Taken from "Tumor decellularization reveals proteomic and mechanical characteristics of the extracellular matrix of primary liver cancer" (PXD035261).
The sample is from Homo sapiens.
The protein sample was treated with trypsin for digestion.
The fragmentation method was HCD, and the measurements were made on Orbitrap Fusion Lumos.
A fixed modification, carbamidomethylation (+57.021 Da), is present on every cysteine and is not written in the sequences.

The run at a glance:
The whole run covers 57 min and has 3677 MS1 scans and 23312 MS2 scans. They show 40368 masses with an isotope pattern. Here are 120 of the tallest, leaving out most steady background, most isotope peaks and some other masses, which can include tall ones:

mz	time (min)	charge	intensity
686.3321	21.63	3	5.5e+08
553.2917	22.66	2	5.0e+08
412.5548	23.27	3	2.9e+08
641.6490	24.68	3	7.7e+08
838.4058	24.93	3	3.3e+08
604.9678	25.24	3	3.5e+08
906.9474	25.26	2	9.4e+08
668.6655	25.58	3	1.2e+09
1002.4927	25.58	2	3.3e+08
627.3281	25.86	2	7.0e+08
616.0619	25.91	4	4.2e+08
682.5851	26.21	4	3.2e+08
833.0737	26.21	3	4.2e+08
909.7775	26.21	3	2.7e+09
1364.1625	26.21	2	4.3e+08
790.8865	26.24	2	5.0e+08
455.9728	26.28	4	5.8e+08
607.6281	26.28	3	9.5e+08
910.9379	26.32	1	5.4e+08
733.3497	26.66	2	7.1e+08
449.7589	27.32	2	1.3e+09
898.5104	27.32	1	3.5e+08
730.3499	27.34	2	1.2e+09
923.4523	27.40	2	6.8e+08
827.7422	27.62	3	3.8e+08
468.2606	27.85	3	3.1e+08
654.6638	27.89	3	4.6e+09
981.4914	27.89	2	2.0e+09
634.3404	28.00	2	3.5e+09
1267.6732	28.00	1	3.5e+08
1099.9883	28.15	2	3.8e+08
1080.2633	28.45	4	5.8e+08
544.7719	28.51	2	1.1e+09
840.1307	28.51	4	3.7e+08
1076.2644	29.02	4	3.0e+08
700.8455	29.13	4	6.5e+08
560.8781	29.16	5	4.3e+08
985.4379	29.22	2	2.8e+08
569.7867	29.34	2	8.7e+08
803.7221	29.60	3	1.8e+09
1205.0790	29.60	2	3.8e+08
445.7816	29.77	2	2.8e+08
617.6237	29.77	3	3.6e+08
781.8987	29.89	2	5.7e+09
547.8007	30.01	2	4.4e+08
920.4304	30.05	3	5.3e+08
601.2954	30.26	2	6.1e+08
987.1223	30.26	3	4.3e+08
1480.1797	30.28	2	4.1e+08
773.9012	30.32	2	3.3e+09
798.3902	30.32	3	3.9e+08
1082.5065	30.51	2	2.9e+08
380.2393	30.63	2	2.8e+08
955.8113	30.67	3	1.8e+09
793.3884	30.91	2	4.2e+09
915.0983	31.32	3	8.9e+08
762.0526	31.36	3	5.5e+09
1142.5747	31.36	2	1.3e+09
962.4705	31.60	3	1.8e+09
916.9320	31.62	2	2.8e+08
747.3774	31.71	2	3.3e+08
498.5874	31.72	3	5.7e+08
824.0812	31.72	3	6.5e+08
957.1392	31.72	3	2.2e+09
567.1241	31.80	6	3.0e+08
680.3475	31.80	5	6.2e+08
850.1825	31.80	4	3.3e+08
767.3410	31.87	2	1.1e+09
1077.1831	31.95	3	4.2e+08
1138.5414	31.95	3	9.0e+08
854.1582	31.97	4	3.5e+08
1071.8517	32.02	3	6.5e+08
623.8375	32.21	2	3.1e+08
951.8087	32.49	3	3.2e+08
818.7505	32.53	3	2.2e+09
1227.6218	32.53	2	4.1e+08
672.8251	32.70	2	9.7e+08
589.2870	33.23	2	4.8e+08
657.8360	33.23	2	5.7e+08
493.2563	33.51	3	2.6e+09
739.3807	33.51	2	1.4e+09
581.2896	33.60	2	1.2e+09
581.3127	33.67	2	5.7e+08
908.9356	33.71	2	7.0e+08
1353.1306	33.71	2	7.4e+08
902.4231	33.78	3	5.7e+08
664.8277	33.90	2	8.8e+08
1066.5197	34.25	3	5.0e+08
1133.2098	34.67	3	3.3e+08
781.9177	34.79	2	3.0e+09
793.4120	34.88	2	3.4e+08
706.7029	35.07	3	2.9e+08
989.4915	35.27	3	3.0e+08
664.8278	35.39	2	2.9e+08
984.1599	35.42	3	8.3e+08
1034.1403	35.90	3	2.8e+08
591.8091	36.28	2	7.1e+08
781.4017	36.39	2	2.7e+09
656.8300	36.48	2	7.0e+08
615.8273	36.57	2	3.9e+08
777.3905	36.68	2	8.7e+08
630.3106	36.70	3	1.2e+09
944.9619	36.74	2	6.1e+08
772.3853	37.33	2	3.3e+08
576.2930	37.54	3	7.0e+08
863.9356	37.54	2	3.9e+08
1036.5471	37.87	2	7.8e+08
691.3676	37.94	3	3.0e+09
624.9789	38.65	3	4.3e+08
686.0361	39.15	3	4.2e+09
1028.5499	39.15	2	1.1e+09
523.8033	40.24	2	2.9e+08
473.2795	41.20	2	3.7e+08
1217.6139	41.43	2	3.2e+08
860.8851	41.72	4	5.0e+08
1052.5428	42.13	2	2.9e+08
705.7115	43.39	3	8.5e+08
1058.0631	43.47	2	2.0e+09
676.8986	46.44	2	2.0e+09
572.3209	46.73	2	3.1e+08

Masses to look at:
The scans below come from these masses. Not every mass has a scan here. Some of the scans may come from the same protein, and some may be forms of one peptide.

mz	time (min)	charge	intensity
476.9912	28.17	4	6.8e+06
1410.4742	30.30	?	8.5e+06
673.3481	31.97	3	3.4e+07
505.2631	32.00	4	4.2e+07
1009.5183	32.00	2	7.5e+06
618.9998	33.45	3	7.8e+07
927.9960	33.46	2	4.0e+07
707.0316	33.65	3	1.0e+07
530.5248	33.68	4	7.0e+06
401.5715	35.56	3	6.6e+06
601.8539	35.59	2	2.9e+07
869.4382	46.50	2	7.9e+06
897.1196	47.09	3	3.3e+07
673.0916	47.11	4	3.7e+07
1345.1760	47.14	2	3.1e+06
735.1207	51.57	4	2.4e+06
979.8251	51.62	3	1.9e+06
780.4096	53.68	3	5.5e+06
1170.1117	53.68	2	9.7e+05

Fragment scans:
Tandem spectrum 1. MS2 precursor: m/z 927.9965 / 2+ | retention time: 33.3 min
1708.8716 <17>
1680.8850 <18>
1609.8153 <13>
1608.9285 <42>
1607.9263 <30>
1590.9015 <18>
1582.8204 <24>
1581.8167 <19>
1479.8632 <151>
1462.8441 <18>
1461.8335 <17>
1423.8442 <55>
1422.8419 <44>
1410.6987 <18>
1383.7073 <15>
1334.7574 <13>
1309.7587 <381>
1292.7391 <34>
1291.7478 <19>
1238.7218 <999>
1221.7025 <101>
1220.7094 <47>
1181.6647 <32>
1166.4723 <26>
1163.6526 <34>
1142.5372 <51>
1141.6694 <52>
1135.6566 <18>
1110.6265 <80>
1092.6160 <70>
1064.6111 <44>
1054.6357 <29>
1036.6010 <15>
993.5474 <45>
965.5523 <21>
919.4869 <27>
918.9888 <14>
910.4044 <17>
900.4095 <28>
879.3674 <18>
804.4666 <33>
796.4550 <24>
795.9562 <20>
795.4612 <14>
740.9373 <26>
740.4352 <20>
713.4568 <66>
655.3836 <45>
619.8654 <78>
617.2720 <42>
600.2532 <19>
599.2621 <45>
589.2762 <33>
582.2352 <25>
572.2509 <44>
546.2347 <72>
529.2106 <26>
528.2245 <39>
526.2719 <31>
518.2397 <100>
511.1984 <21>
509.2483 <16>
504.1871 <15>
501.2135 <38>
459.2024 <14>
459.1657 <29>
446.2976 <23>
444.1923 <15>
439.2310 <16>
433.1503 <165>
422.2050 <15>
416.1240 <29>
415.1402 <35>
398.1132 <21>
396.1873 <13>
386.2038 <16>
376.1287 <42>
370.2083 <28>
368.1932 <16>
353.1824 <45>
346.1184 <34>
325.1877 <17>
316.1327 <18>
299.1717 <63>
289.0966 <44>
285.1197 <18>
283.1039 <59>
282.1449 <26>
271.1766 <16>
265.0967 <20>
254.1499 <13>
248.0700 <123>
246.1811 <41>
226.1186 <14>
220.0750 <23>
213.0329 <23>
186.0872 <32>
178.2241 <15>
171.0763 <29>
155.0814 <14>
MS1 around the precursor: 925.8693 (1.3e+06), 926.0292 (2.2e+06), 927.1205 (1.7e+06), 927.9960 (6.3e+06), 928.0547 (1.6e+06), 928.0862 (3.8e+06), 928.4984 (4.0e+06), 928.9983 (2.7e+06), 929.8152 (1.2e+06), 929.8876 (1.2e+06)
Assignment: SCQGLAPSQGRPGLSLVK [99%]
Source protein: Collagen alpha-1(VI) chain (COL6A1, P12109)
Assigned peaks: 1238.7218 y12 | 1309.7587 y13 | 433.1503 b4 | 1479.8632 y15 | 248.0700 b2 | 1221.7025 y12-NH3 | 518.2397 a5 | 619.8654 y12(2+) | 546.2347 b5 | 713.4568 y7 | 299.1717 internal QGL | 1423.8442 y14 13C | 1141.6694 y11 | 1142.5372 b11 | 1220.7094 y12-H2O | 655.3836 y13(2+) | 599.2621 b6-H2O | 1422.8419 y14 | 289.0966 internal CQ | 617.2720 b6 | 376.1287 b3 | 1608.9285 y16 13C | 246.1811 y2 | 528.2245 b5-H2O | 415.1402 b4-H2O | 1292.7391 y13-NH3 | 346.1184 internal CQG | 804.4666 y16(2+) | 589.2762 a6 | 186.0872 internal QG | 526.2719 internal PSQGR | 1607.9263 y16 | 1054.6357 y10 | 416.1240 b4-NH3 | 370.2083 internal QGLA | 919.4869 prec-NH3(2+) | 529.2106 b5-NH3 | 740.9373 y15(2+) 13C | 1582.8204 a16 13C | 796.4550 y16-NH3(2+) 13C | 446.2976 y4 | 220.0750 a2 | 795.9562 y16-NH3(2+) | 740.4352 y15(2+) | 1291.7478 y13-H2O | 1581.8167 a16 | 1462.8441 y15-NH3 | 1680.8850 a17 | 1590.9015 y16-NH3 | 1708.8716 b17 | 459.2024 internal CQGL | 155.0814 internal PG | 918.9888 prec-H2O(2+) | 795.4612 y16-H2O(2+) | 1609.8153 b16

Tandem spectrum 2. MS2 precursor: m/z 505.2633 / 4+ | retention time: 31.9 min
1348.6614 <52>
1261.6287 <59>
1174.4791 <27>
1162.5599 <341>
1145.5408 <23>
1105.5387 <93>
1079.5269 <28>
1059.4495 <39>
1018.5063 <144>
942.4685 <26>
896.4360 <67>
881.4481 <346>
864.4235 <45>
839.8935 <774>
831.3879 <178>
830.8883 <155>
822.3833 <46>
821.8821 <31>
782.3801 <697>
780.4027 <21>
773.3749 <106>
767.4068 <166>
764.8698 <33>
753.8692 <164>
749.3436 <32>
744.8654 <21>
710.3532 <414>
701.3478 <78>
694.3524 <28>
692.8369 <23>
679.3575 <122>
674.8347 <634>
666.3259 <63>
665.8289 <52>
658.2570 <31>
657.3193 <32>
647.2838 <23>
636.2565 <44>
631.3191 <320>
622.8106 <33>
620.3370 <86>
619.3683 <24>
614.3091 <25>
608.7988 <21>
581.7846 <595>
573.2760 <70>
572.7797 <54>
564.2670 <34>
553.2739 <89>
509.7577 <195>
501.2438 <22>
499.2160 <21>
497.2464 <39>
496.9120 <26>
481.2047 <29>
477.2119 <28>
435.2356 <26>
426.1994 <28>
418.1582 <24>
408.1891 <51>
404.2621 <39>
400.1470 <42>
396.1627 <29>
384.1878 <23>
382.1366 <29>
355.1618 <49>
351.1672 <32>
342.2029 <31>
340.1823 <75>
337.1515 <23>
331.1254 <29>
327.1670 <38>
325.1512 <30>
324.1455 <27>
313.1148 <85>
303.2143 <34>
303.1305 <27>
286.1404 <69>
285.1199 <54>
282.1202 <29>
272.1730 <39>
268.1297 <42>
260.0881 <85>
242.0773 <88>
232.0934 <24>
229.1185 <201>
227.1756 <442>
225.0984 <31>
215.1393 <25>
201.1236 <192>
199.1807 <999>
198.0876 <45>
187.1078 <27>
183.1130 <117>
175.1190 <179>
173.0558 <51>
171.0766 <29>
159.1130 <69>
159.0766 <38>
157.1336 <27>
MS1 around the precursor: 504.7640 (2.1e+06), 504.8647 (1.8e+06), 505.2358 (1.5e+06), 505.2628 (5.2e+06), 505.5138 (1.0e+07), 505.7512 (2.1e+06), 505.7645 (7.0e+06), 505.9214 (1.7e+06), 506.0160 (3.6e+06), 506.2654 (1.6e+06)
Assignment: ILLDGSASVGSHNFDTTKR [99%]
Source protein: Collagen alpha-1(VI) chain (COL6A1, P12109)
Assigned peaks: 199.1807 a2 | 839.8935 y16(2+) | 782.3801 y15(2+) | 674.8347 y12(2+) | 581.7846 y10(2+) | 227.1756 b2 | 710.3532 y13(2+) | 881.4481 y7 | 1162.5599 y10 | 631.3191 y11(2+) | 229.1185 internal LD | 509.7577 y8(2+) | 201.1236 internal LD-CO | 175.1190 y1 | 831.3879 y16-NH3(2+) | 767.4068 y6 | 753.8692 y14(2+) | 830.8883 y16-H2O(2+) | 1018.5063 y8 | 773.3749 y15-H2O(2+) | 1105.5387 y9 | 553.2739 y9(2+) | 242.0773 internal DGS-H2O | 620.3370 y5 | 260.0881 internal DGS | 701.3478 y13-H2O(2+) | 573.2760 y10-NH3(2+) | 286.1404 internal LDG | 159.1130 internal SV-CO | 896.4360 y17(2+) | 666.3259 y12-NH3(2+) | 1261.6287 y11 | 572.7797 y10-H2O(2+) | 1348.6614 y12 | 665.8289 y12-H2O(2+) | 173.0558 internal DG | 864.4235 y7-NH3 | 404.2621 y3 | 159.0766 internal SA | 303.2143 y2 | 622.8106 y11-NH3(2+) | 225.0984 internal SH | 342.2029 internal LLD | 331.1254 internal DGSA | 396.1627 internal GSHN | 282.1202 internal GSH | 303.1305 internal GSAS | 187.1078 internal SV | 1145.5408 y10-NH3 | 501.2438 y8-NH3(2+) | 744.8654 y14-H2O(2+)

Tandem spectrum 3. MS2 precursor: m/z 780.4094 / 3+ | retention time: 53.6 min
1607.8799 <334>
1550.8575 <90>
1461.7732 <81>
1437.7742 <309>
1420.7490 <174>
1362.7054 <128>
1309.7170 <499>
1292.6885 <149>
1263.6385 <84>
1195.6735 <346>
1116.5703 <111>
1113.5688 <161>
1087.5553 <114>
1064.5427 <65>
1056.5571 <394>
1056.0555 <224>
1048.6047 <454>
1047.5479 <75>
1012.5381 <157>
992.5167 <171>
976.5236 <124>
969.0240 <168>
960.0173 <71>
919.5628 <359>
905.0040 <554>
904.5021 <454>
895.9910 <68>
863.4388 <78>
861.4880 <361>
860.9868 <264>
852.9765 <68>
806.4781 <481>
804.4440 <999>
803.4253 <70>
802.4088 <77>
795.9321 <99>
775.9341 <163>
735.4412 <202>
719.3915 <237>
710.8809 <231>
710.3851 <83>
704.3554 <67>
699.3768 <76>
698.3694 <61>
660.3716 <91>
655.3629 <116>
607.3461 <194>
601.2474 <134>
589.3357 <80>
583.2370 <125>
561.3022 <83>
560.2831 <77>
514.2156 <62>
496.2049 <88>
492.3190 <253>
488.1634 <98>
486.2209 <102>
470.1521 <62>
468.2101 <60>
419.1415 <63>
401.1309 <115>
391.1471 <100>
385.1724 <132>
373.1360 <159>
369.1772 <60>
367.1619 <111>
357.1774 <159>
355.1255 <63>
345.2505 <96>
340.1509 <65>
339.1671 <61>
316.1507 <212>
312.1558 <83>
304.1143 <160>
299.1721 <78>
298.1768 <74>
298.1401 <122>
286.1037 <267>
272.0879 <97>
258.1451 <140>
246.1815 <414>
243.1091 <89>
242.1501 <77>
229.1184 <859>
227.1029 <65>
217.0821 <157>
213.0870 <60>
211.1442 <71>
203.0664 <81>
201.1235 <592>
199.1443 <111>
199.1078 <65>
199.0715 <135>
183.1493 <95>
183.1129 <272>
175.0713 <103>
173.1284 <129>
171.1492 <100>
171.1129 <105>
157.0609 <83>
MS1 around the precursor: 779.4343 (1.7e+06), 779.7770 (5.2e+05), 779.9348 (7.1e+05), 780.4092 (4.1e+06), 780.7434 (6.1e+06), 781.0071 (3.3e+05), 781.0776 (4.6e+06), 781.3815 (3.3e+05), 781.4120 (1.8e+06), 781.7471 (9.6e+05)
Assignment: LDSSESIGLQNFEIAKDFVVK [99%]
Source protein: Collagen alpha-1(VI) chain (COL6A1, P12109)
Assigned peaks: 804.4440 y14(2+) | 229.1184 b2 | 201.1235 a2 | 905.0040 y16(2+) 13C | 1309.7170 y11 | 806.4781 y7 | 904.5021 y16(2+) | 1048.6047 y9 | 246.1815 y2 | 1056.5571 y19(2+) 13C | 861.4880 y15(2+) 13C | 919.5628 y8 | 1195.6735 y10 | 1607.8799 y14 | 1437.7742 y12 | 286.1037 internal SSE-H2O | 860.9868 y15(2+) | 492.3190 y4 | 719.3915 y12(2+) | 710.8809 y12-NH3(2+) | 1056.0555 y19(2+) | 316.1507 b3 | 735.4412 y6 | 607.3461 y5 | 1420.7490 y12-NH3 | 969.0240 y17(2+) | 775.9341 y13(2+) | 1113.5688 y20(2+) | 304.1143 internal SSE | 217.0821 internal SE | 1012.5381 y18(2+) | 1292.6885 y11-NH3 | 258.1451 internal SIG | 199.0715 internal SE-H2O | 601.2474 b6-H2O | 385.1724 b4-H2O | 173.1284 y3(2+) | 298.1401 b3-H2O | 655.3629 y11(2+) | 199.1443 internal VV | 171.1129 internal IG | 175.0713 internal SS | 391.1471 internal SSES | 171.1492 internal VV-CO | 795.9321 y14-NH3(2+) | 345.2505 y3 | 1550.8575 y13 | 243.1091 internal QN | 710.3851 y12-H2O(2+) | 157.0609 internal SS-H2O | 203.0664 internal DS | 589.3357 y5-H2O | 299.1721 internal GLQ | 242.1501 internal LQ | 1047.5479 y19-NH3(2+) | 960.0173 y17-H2O(2+) | 895.9910 y16-NH3(2+) | 419.1415 internal DSSE | 514.2156 b5-H2O

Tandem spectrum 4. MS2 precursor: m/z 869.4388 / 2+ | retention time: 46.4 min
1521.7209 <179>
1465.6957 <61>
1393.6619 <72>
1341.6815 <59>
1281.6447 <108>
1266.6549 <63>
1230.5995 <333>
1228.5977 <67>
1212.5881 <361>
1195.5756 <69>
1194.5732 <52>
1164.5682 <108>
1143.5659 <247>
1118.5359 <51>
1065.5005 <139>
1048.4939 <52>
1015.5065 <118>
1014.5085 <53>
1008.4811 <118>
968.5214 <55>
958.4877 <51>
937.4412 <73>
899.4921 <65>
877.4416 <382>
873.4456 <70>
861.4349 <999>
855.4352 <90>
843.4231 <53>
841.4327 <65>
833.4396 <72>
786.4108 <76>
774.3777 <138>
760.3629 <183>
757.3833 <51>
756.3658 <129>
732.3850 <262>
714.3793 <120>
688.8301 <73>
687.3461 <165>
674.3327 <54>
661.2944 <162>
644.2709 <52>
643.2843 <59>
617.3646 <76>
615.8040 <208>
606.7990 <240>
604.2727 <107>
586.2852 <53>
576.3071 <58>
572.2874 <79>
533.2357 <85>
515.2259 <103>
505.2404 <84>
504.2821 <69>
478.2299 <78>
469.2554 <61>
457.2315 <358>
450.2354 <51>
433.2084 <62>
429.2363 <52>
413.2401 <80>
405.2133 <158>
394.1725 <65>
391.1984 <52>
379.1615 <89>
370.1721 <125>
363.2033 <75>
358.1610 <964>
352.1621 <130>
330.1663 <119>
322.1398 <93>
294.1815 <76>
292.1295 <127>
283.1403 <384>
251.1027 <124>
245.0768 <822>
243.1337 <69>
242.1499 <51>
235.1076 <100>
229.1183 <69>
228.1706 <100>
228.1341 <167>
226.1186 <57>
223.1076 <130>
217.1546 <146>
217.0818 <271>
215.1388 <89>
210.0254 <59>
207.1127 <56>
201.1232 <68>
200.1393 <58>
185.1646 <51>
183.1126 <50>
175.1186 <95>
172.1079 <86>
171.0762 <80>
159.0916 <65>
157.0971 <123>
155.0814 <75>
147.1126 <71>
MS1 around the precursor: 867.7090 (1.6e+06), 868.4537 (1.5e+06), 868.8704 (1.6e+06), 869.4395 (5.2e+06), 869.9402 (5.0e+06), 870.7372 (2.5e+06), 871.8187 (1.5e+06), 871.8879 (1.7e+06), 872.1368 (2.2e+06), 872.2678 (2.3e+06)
Assignment: DELVKFEPGQSYAGVV [99%]
Source protein: Collagen alpha-1(VI) chain (COL6A1, P12109)
Assigned peaks: 861.4349 b7 | 358.1610 b3 | 245.0768 b2 | 283.1403 internal PGQ | 877.4416 y9 | 1212.5881 b11-H2O | 457.2315 b4 | 1230.5995 b11 | 217.0818 a2 | 732.3850 b6 | 1143.5659 b10 | 606.7990 b11-H2O(2+) | 615.8040 b11(2+) | 1521.7209 b14 | 228.1341 internal AGV | 405.2133 internal KFE | 217.1546 y2 | 223.1076 internal SY-CO | 292.1295 internal YAG | 370.1721 internal PGQS | 251.1027 internal SY | 157.0971 internal GV | 714.3793 b6-H2O | 330.1663 a3 | 1015.5065 b9 | 1281.6447 y12 | 604.2727 internal PGQSYA | 235.1076 internal YA | 228.1706 internal VK | 322.1398 internal SYA | 215.1388 internal EL-CO | 379.1615 internal QSY | 533.2357 internal PGQSY | 572.2874 b10(2+) | 155.0814 internal PG | 833.4396 a7 | 1393.6619 b12 | 504.2821 internal VKFE | 243.1337 internal EL | 207.1127 internal YA-CO | 843.4231 b7-H2O | 391.1984 internal YAGV | 429.2363 a4 | 958.4877 b8

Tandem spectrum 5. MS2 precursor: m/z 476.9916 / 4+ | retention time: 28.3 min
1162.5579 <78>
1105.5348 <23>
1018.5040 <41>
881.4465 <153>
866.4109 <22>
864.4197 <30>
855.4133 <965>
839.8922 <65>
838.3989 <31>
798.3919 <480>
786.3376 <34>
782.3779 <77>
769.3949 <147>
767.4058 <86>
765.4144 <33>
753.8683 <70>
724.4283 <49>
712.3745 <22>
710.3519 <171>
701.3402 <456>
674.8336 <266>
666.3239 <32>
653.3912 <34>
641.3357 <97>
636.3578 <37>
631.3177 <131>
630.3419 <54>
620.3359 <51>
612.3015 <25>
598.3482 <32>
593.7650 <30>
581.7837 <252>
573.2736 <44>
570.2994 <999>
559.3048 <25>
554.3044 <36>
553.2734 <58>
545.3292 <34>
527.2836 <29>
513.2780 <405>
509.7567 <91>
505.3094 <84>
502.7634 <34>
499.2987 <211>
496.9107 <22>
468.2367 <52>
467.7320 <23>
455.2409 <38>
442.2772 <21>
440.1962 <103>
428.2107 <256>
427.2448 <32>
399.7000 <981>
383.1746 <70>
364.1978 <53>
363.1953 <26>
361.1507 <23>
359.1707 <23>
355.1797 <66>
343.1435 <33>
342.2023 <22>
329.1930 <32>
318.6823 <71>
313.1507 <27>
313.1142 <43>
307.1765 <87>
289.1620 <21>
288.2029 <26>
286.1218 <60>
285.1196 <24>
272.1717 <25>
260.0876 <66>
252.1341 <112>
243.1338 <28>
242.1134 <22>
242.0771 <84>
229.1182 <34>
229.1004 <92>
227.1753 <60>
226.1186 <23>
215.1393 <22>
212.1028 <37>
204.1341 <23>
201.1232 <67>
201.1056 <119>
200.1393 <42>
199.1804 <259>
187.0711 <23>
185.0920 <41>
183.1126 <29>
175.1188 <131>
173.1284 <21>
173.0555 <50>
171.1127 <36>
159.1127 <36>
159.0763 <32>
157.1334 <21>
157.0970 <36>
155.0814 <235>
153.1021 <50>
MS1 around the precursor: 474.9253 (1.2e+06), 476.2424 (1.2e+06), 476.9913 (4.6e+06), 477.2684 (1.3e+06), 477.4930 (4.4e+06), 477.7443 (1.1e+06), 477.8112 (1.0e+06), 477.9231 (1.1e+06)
Relative to scan 2, the neutral mass is about 113.09 Da lighter. Shared peaks include that scan's y10, y10(2+), y11(2+), y12(2+), y13(2+), y14(2+), y15(2+) and y16(2+).
Assignment: LLDGSASVGSHNFDTTKR [99%]
Source protein: Collagen alpha-1(VI) chain (COL6A1, P12109)
Assigned peaks: 701.3402 y13-H2O(2+) | 674.8336 y12(2+) | 199.1804 a2 | 581.7837 y10(2+) | 710.3519 y13(2+) | 881.4465 y7 | 175.1188 y1 | 631.3177 y11(2+) | 509.7567 y8(2+) | 767.4058 y6 | 242.0771 internal DGS-H2O | 505.3094 y4 | 1162.5579 y10 | 782.3779 y15(2+) | 753.8683 y14(2+) | 260.0876 internal DGS | 839.8922 y16(2+) | 227.1753 b2 | 553.2734 y9(2+) | 620.3359 y5 | 573.2736 y10-NH3(2+) | 1018.5040 y8 | 666.3239 y12-NH3(2+) | 864.4197 y7-NH3 | 1105.5348 y9 | 342.2023 b3

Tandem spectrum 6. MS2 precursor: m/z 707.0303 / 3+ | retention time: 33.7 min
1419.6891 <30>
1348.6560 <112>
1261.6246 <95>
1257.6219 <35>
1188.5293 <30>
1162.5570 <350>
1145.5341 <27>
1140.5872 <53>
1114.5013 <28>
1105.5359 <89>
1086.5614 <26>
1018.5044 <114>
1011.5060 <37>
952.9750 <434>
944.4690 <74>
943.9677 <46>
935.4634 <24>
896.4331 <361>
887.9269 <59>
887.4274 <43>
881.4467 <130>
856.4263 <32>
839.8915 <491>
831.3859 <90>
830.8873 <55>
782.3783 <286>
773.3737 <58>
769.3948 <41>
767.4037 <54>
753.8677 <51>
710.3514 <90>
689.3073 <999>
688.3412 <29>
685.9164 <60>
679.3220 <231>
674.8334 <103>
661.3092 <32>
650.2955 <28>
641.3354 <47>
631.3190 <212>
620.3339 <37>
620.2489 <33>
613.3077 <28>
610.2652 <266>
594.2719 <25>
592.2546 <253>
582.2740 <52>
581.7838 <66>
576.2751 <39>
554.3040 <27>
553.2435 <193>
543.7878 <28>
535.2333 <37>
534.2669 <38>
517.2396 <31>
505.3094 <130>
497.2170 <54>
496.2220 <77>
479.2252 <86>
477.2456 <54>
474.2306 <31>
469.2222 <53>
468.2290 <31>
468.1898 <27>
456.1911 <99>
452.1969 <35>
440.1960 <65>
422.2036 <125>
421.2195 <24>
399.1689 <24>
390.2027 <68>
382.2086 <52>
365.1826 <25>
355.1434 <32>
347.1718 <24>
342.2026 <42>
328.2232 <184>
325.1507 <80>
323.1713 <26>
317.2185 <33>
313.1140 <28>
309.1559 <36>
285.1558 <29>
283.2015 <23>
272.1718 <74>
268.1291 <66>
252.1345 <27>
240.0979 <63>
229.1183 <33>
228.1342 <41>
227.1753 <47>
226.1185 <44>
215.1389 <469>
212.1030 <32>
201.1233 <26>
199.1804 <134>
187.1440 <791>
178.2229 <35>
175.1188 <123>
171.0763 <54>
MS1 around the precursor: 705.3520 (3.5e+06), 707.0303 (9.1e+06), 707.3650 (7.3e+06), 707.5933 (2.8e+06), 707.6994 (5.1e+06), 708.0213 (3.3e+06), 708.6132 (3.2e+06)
Compared with scan 2, this peptide measures about 101.04 Da heavier. Shared peaks include scan 2's y11(2+), y12, y12(2+), y13(2+), y14(2+), y15(2+), y16(2+) and y17(2+). Moved by the same mass: that scan's b2 to 328.2232 (b3 here), y3 to 505.3094 (y4 here).
Assignment: TILLDGSASVGSHNFDTTKR [99%]
Source protein: Collagen alpha-1(VI) chain (COL6A1, P12109)
Assigned peaks: 187.1440 a2 | 839.8915 y16(2+) | 215.1389 b2 | 952.9750 y18(2+) | 896.4331 y17(2+) | 1162.5570 y10 | 782.3783 y15(2+) | 631.3190 y11(2+) | 328.2232 b3 | 199.1804 internal IL-CO | 881.4467 y7 | 505.3094 y4 | 175.1188 y1 | 1018.5044 y8 | 1348.6560 y12 | 674.8334 y12(2+) | 1261.6246 y11 | 710.3514 y13(2+) | 831.3859 y16-NH3(2+) | 1105.5359 y9 | 944.4690 y18-NH3(2+) | 581.7838 y10(2+) | 887.9269 y17-NH3(2+) | 773.3737 y15-H2O(2+) | 830.8873 y16-H2O(2+) | 767.4037 y6 | 753.8677 y14(2+) | 227.1753 internal IL | 943.9677 y18-H2O(2+) | 887.4274 y17-H2O(2+) | 342.2026 internal LLD | 620.3339 y5 | 229.1183 internal LD | 1419.6891 y13 | 1145.5341 y10-NH3 | 201.1233 internal LD-CO

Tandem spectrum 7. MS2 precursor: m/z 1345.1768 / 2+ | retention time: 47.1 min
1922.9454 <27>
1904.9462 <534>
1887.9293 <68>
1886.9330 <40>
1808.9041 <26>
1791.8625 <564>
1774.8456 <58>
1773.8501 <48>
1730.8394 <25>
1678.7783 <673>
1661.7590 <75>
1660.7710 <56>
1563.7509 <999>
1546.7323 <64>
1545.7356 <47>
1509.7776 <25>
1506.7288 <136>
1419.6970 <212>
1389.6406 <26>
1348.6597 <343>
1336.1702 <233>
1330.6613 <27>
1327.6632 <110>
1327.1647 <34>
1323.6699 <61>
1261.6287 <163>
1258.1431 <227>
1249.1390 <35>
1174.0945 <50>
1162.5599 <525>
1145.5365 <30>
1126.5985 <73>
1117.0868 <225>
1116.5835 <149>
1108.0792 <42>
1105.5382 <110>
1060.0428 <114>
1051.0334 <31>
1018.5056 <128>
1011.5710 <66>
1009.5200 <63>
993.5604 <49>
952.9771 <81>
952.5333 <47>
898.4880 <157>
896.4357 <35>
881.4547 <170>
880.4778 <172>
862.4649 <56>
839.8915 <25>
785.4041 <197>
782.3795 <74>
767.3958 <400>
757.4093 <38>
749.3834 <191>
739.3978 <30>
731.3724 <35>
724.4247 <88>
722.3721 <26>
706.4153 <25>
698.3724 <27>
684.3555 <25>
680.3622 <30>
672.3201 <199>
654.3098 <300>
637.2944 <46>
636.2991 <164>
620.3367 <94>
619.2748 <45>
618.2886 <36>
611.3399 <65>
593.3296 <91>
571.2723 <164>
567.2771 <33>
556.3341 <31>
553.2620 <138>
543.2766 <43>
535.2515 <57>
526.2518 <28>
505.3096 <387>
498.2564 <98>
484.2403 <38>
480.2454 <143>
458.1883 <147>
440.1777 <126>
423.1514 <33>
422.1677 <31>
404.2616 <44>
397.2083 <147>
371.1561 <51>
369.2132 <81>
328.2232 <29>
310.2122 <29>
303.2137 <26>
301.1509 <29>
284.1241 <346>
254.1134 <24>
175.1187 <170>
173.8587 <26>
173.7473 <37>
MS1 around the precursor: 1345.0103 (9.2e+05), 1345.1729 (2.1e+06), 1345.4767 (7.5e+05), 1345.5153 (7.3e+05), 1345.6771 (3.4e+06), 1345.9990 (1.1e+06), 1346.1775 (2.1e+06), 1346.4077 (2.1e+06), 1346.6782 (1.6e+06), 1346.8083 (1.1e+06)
Against scan 6, this peptide measures about 570.27 Da heavier. Recurring here: scan 6's y10, y11, y12, y13, y15(2+), y16(2+), y17(2+) and y18(2+). Shifted by that mass: scan 6's b2 to 785.4041 (b8 here), b3 to 898.4880 (b9 here).
Assignment: SSPADITILLDGSASVGSHNFDTTKR [99%]
Source protein: Collagen alpha-1(VI) chain (COL6A1, P12109)
Assigned peaks: 1563.7509 y15 | 1678.7783 y16 | 1791.8625 y17 | 1904.9462 y18 | 1162.5599 y10 | 505.3096 y4 | 284.1241 internal PAD | 1348.6597 y12 | 654.3098 b7-H2O | 1336.1702 prec-H2O(2+) | 1117.0868 y21(2+) 13C | 1419.6970 y13 | 672.3201 b7 | 785.4041 b8 | 880.4778 b9-H2O | 175.1187 y1 | 881.4547 y7 | 571.2723 b6 | 1261.6287 y11 | 898.4880 b9 | 1116.5835 y21(2+) | 458.1883 b5 | 397.2083 internal PADI | 553.2620 b6-H2O | 1506.7288 y14 | 1018.5056 y8 | 440.1777 b5-H2O | 1060.0428 y20(2+) | 1105.5382 y9 | 498.2564 internal PADIT | 620.3367 y5 | 952.9771 y18(2+) | 1661.7590 y16-NH3 | 782.3795 y15(2+) | 1126.5985 b11 | 1887.9293 y18-NH3 | 1011.5710 b10 | 611.3399 internal PADITI | 1546.7323 y15-NH3 | 1009.5200 y19(2+) | 1323.6699 b14-H2O | 1774.8456 y17-NH3 | 1660.7710 y16-H2O | 371.1561 internal SPAD | 1174.0945 y22(2+) | 993.5604 b10-H2O | 1773.8501 y17-H2O | 1545.7356 y15-H2O | 404.2616 y3 | 543.2766 a6 | 1108.0792 y21-NH3(2+) | 1886.9330 y18-H2O | 757.4093 a8 | 896.4357 y17(2+) | 1249.1390 y24-H2O(2+) | 1051.0334 y20-H2O(2+) | 1145.5365 y10-NH3 | 328.2232 internal ITI | 310.2122 internal ITI-H2O | 1922.9454 b20 | 1330.6613 y12-H2O | 303.2137 y2 | 1808.9041 b19 | 839.8915 y16(2+) | 1509.7776 b16-H2O | 254.1134 b3-H2O

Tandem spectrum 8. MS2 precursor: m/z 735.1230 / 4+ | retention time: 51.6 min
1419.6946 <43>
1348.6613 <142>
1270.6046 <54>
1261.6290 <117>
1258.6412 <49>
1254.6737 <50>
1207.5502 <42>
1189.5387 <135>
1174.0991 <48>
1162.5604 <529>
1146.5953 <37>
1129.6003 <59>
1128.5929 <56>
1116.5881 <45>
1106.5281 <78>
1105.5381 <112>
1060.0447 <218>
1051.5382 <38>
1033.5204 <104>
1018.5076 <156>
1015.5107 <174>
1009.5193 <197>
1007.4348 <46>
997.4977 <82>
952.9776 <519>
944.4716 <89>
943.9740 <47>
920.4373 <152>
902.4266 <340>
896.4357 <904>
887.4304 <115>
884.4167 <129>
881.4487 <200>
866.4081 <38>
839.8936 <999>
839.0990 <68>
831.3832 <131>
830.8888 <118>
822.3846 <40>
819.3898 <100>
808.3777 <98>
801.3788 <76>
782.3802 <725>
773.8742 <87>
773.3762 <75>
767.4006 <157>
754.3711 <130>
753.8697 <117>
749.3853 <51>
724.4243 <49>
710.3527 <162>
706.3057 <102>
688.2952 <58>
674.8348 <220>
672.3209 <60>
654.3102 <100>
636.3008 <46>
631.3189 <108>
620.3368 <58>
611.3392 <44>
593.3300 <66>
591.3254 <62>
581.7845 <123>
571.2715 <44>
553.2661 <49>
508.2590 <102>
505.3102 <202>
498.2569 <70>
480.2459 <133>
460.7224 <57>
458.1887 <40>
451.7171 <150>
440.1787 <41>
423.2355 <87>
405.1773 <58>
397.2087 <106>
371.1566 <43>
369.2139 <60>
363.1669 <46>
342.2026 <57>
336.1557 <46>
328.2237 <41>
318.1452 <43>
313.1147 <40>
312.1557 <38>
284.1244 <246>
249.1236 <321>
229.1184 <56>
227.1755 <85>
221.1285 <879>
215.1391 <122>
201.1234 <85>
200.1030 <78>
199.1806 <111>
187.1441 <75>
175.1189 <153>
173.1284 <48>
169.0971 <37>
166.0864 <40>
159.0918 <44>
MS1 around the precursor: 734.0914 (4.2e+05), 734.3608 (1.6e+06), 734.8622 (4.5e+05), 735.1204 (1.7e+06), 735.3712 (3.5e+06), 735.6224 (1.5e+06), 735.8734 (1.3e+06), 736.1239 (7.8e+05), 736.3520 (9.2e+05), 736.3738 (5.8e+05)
Against scan 7, this peptide measures about 248.12 Da heavier. Shared peaks include that scan's y15(2+), y16(2+), y17(2+), y18(2+), y19(2+), y20(2+), y21(2+) and y22(2+). Shifted by that mass: that scan's b5 to 706.3057 (b7 here), b6 to 819.3898 (b8 here), b7 to 920.4373 (b9 here), b8 to 1033.5204 (b10 here), b9 to 1146.5953 (b11 here).
Assignment: TFSSPADITILLDGSASVGSHNFDTTKR [99%]
Source protein: Collagen alpha-1(VI) chain (COL6A1, P12109)
Assigned peaks: 839.8936 y16(2+) | 896.4357 y17(2+) | 221.1285 a2 | 782.3802 y15(2+) | 1162.5604 y10 | 952.9776 y18(2+) | 902.4266 b9-H2O | 249.1236 b2 | 284.1244 internal PAD | 674.8348 y12(2+) | 1060.0447 y20(2+) | 505.3102 y4 | 881.4487 y7 | 1009.5193 y19(2+) | 1015.5107 b10-H2O | 710.3527 y13(2+) | 767.4006 y6 | 1018.5076 y8 | 175.1189 y1 | 920.4373 b9 | 1348.6613 y12 | 831.3832 y16-NH3(2+) | 754.3711 y14(2+) 13C | 581.7845 y10(2+) | 215.1391 internal IT | 830.8888 y16-H2O(2+) | 753.8697 y14(2+) | 1261.6290 y11 | 887.4304 y17-H2O(2+) | 1105.5381 y9 | 199.1806 internal IL-CO | 631.3189 y11(2+) | 397.2087 internal PADI | 1033.5204 b10 | 706.3057 b7 | 819.3898 b8 | 944.4716 y18-NH3(2+) | 773.8742 y15-NH3(2+) | 201.1234 internal DI-CO | 227.1755 internal IL | 801.3788 b8-H2O | 187.1441 internal IT-CO | 773.3762 y15-H2O(2+) | 498.2569 internal PADIT | 839.0990 y24(3+) | 1129.6003 b11-H2O 13C | 405.1773 b4-H2O | 620.3368 y5 | 688.2952 b7-H2O | 342.2026 internal LLD | 229.1184 internal DI | 1128.5929 b11-H2O | 1174.0991 y22(2+) | 943.9740 y18-H2O(2+) | 336.1557 b3 | 1116.5881 y21(2+) | 611.3392 internal PADITI | 318.1452 b3-H2O | 371.1566 internal SPAD | 1419.6946 y13 | 328.2237 internal ITI | 1051.5382 y20-NH3(2+) | 169.0971 internal PA | 1146.5953 b11

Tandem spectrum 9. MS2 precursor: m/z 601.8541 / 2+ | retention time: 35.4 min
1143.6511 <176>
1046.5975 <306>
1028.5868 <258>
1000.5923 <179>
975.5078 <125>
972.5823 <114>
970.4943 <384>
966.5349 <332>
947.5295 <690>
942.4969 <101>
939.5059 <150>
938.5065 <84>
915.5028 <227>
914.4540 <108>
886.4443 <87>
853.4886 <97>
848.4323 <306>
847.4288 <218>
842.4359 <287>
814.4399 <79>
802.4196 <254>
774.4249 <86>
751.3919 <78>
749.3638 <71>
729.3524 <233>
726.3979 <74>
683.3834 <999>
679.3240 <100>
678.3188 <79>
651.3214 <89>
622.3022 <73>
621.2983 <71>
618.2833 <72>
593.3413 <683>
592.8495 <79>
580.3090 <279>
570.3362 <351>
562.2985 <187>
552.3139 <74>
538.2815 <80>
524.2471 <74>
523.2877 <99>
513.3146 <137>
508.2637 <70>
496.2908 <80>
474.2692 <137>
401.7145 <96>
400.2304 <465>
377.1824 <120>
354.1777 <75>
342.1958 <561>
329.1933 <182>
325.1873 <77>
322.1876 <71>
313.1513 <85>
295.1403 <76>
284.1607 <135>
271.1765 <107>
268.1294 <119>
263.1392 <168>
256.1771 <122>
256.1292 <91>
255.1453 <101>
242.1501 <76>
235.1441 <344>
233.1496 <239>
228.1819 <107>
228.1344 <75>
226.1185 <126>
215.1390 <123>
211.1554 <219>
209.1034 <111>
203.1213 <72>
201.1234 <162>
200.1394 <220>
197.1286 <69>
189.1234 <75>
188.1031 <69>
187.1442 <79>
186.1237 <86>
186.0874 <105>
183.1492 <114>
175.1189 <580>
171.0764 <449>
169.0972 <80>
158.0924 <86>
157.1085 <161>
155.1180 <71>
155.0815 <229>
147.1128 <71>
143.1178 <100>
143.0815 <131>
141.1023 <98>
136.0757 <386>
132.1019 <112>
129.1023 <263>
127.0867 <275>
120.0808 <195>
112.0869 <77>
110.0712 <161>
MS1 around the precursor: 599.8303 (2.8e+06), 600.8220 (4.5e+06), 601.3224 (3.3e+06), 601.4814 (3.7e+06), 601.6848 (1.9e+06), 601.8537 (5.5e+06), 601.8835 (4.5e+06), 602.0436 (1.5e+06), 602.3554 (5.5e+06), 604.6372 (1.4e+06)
Assignment: RVPSYQALLR [98%]
Source protein: Collagen alpha-1(VI) chain (COL6A1, P12109)
Assigned peaks: 947.5295 y8 | 593.3413 prec-NH3(2+) | 175.1189 y1 | 136.0757 imm(Y) | 1046.5975 y9 | 1028.5868 b9 | 802.4196 b7 | 915.5028 b8 | 1000.5923 a9 | 157.1085 y1-H2O | 474.2692 y8(2+) | 284.1607 internal VPS | 256.1771 b2 | 228.1819 a2 | 271.1765 y2-NH3 | 401.7145 b7(2+) | 158.0924 y1-NH3 | 774.4249 a7 | 592.8495 prec-H2O(2+) | 112.0869 imm(R-NH3)

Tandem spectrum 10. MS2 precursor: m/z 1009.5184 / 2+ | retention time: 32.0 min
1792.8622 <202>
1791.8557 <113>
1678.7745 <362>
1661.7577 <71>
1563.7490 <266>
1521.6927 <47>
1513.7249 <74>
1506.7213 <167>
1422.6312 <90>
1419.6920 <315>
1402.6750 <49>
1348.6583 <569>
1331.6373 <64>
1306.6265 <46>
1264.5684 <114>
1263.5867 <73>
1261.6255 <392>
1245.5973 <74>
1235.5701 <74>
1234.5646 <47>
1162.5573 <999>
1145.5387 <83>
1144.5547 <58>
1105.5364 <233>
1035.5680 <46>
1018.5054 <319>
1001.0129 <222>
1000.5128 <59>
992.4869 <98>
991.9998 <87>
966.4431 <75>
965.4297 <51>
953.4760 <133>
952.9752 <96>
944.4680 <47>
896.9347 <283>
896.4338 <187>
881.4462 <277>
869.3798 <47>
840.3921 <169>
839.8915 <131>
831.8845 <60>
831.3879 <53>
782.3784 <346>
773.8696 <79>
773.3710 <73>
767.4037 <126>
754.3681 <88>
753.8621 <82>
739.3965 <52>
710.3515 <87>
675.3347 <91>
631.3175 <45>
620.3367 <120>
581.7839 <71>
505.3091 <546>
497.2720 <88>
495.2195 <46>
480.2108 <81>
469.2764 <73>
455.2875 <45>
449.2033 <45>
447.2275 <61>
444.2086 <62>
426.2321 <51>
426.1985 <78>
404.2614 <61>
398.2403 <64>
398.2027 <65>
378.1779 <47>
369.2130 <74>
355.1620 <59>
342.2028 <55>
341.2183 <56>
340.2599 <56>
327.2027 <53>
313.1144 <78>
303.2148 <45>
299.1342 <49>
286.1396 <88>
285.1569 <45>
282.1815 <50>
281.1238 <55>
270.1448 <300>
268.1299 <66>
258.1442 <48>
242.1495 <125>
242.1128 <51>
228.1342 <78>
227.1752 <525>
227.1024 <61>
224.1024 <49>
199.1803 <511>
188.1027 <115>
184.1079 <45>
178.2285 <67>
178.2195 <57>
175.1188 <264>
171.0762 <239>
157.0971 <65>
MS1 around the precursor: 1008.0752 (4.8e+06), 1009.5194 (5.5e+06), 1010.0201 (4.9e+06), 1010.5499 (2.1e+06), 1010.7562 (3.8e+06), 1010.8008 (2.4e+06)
Same neutral mass as scan 2, in a different charge state and at about the same time. Shared peaks include that scan's y11, y11(2+), y12, y13(2+), y14(2+), y15(2+), y16(2+) and y17(2+).
Assignment: ILLDGSASVGSHNFDTTKR [99%]
Source protein: Collagen alpha-1(VI) chain (COL6A1, P12109)
Assigned peaks: 1162.5573 y10 | 1348.6583 y12 | 505.3091 y4 | 227.1752 b2 | 199.1803 a2 | 1261.6255 y11 | 1678.7745 y16 | 782.3784 y15(2+) | 1018.5054 y8 | 1419.6920 y13 | 896.9347 y17(2+) 13C | 881.4462 y7 | 1563.7490 y15 | 175.1188 y1 | 1105.5364 y9 | 1001.0129 prec-NH3(2+) | 1792.8622 y17 13C | 896.4338 y17(2+) | 840.3921 y16(2+) 13C | 1506.7213 y14 | 953.4760 y18(2+) 13C | 839.8915 y16(2+) | 767.4037 y6 | 620.3367 y5 | 1791.8557 y17 | 952.9752 y18(2+) | 286.1396 internal LDG | 754.3681 y14(2+) 13C | 710.3515 y13(2+) | 1145.5387 y10-NH3 | 753.8621 y14(2+) | 773.8696 y15-NH3(2+) | 1513.7249 b15 | 773.3710 y15-H2O(2+) | 581.7839 y10(2+) | 1661.7577 y16-NH3 | 157.0971 internal VG | 1331.6373 y12-NH3 | 404.2614 y3 | 1144.5547 y10-H2O | 340.2599 b3 | 342.2028 internal LLD | 739.3965 b8-H2O | 1402.6750 y13-NH3 | 258.1442 internal ASV | 944.4680 y18-NH3(2+) | 303.2148 y2 | 455.2875 b4 | 631.3175 y11(2+)

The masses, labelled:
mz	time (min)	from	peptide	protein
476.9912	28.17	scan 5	LLDGSASVGSHNFDTTKR	COL6A1
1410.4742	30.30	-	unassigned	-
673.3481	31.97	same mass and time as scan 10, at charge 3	ILLDGSASVGSHNFDTTKR	COL6A1
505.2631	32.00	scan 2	ILLDGSASVGSHNFDTTKR	COL6A1
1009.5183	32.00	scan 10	ILLDGSASVGSHNFDTTKR	COL6A1
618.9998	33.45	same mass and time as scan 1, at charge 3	SCQGLAPSQGRPGLSLVK	COL6A1
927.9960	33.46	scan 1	SCQGLAPSQGRPGLSLVK	COL6A1
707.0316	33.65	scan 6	TILLDGSASVGSHNFDTTKR	COL6A1
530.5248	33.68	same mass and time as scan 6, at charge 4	TILLDGSASVGSHNFDTTKR	COL6A1
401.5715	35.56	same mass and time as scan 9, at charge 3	RVPSYQALLR	COL6A1
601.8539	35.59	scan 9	RVPSYQALLR	COL6A1
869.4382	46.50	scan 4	DELVKFEPGQSYAGVV	COL6A1
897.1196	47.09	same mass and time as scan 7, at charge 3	SSPADITILLDGSASVGSHNFDTTKR	COL6A1
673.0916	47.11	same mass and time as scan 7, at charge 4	SSPADITILLDGSASVGSHNFDTTKR	COL6A1
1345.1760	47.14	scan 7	SSPADITILLDGSASVGSHNFDTTKR	COL6A1
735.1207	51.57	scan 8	TFSSPADITILLDGSASVGSHNFDTTKR	COL6A1
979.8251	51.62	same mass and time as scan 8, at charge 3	TFSSPADITILLDGSASVGSHNFDTTKR	COL6A1
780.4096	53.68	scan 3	LDSSESIGLQNFEIAKDFVVK	COL6A1
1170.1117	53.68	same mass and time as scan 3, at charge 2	LDSSESIGLQNFEIAKDFVVK	COL6A1

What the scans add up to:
- Scans 1, 2, 3, 4, 5, 6, 7, 8, 9 and 10: 9 peptides of Collagen alpha-1(VI) chain (COL6A1, P12109). These scans cover residues 620-640, 648-663, 773-790, 823-850 and 1005-1014 of its 1028 residues.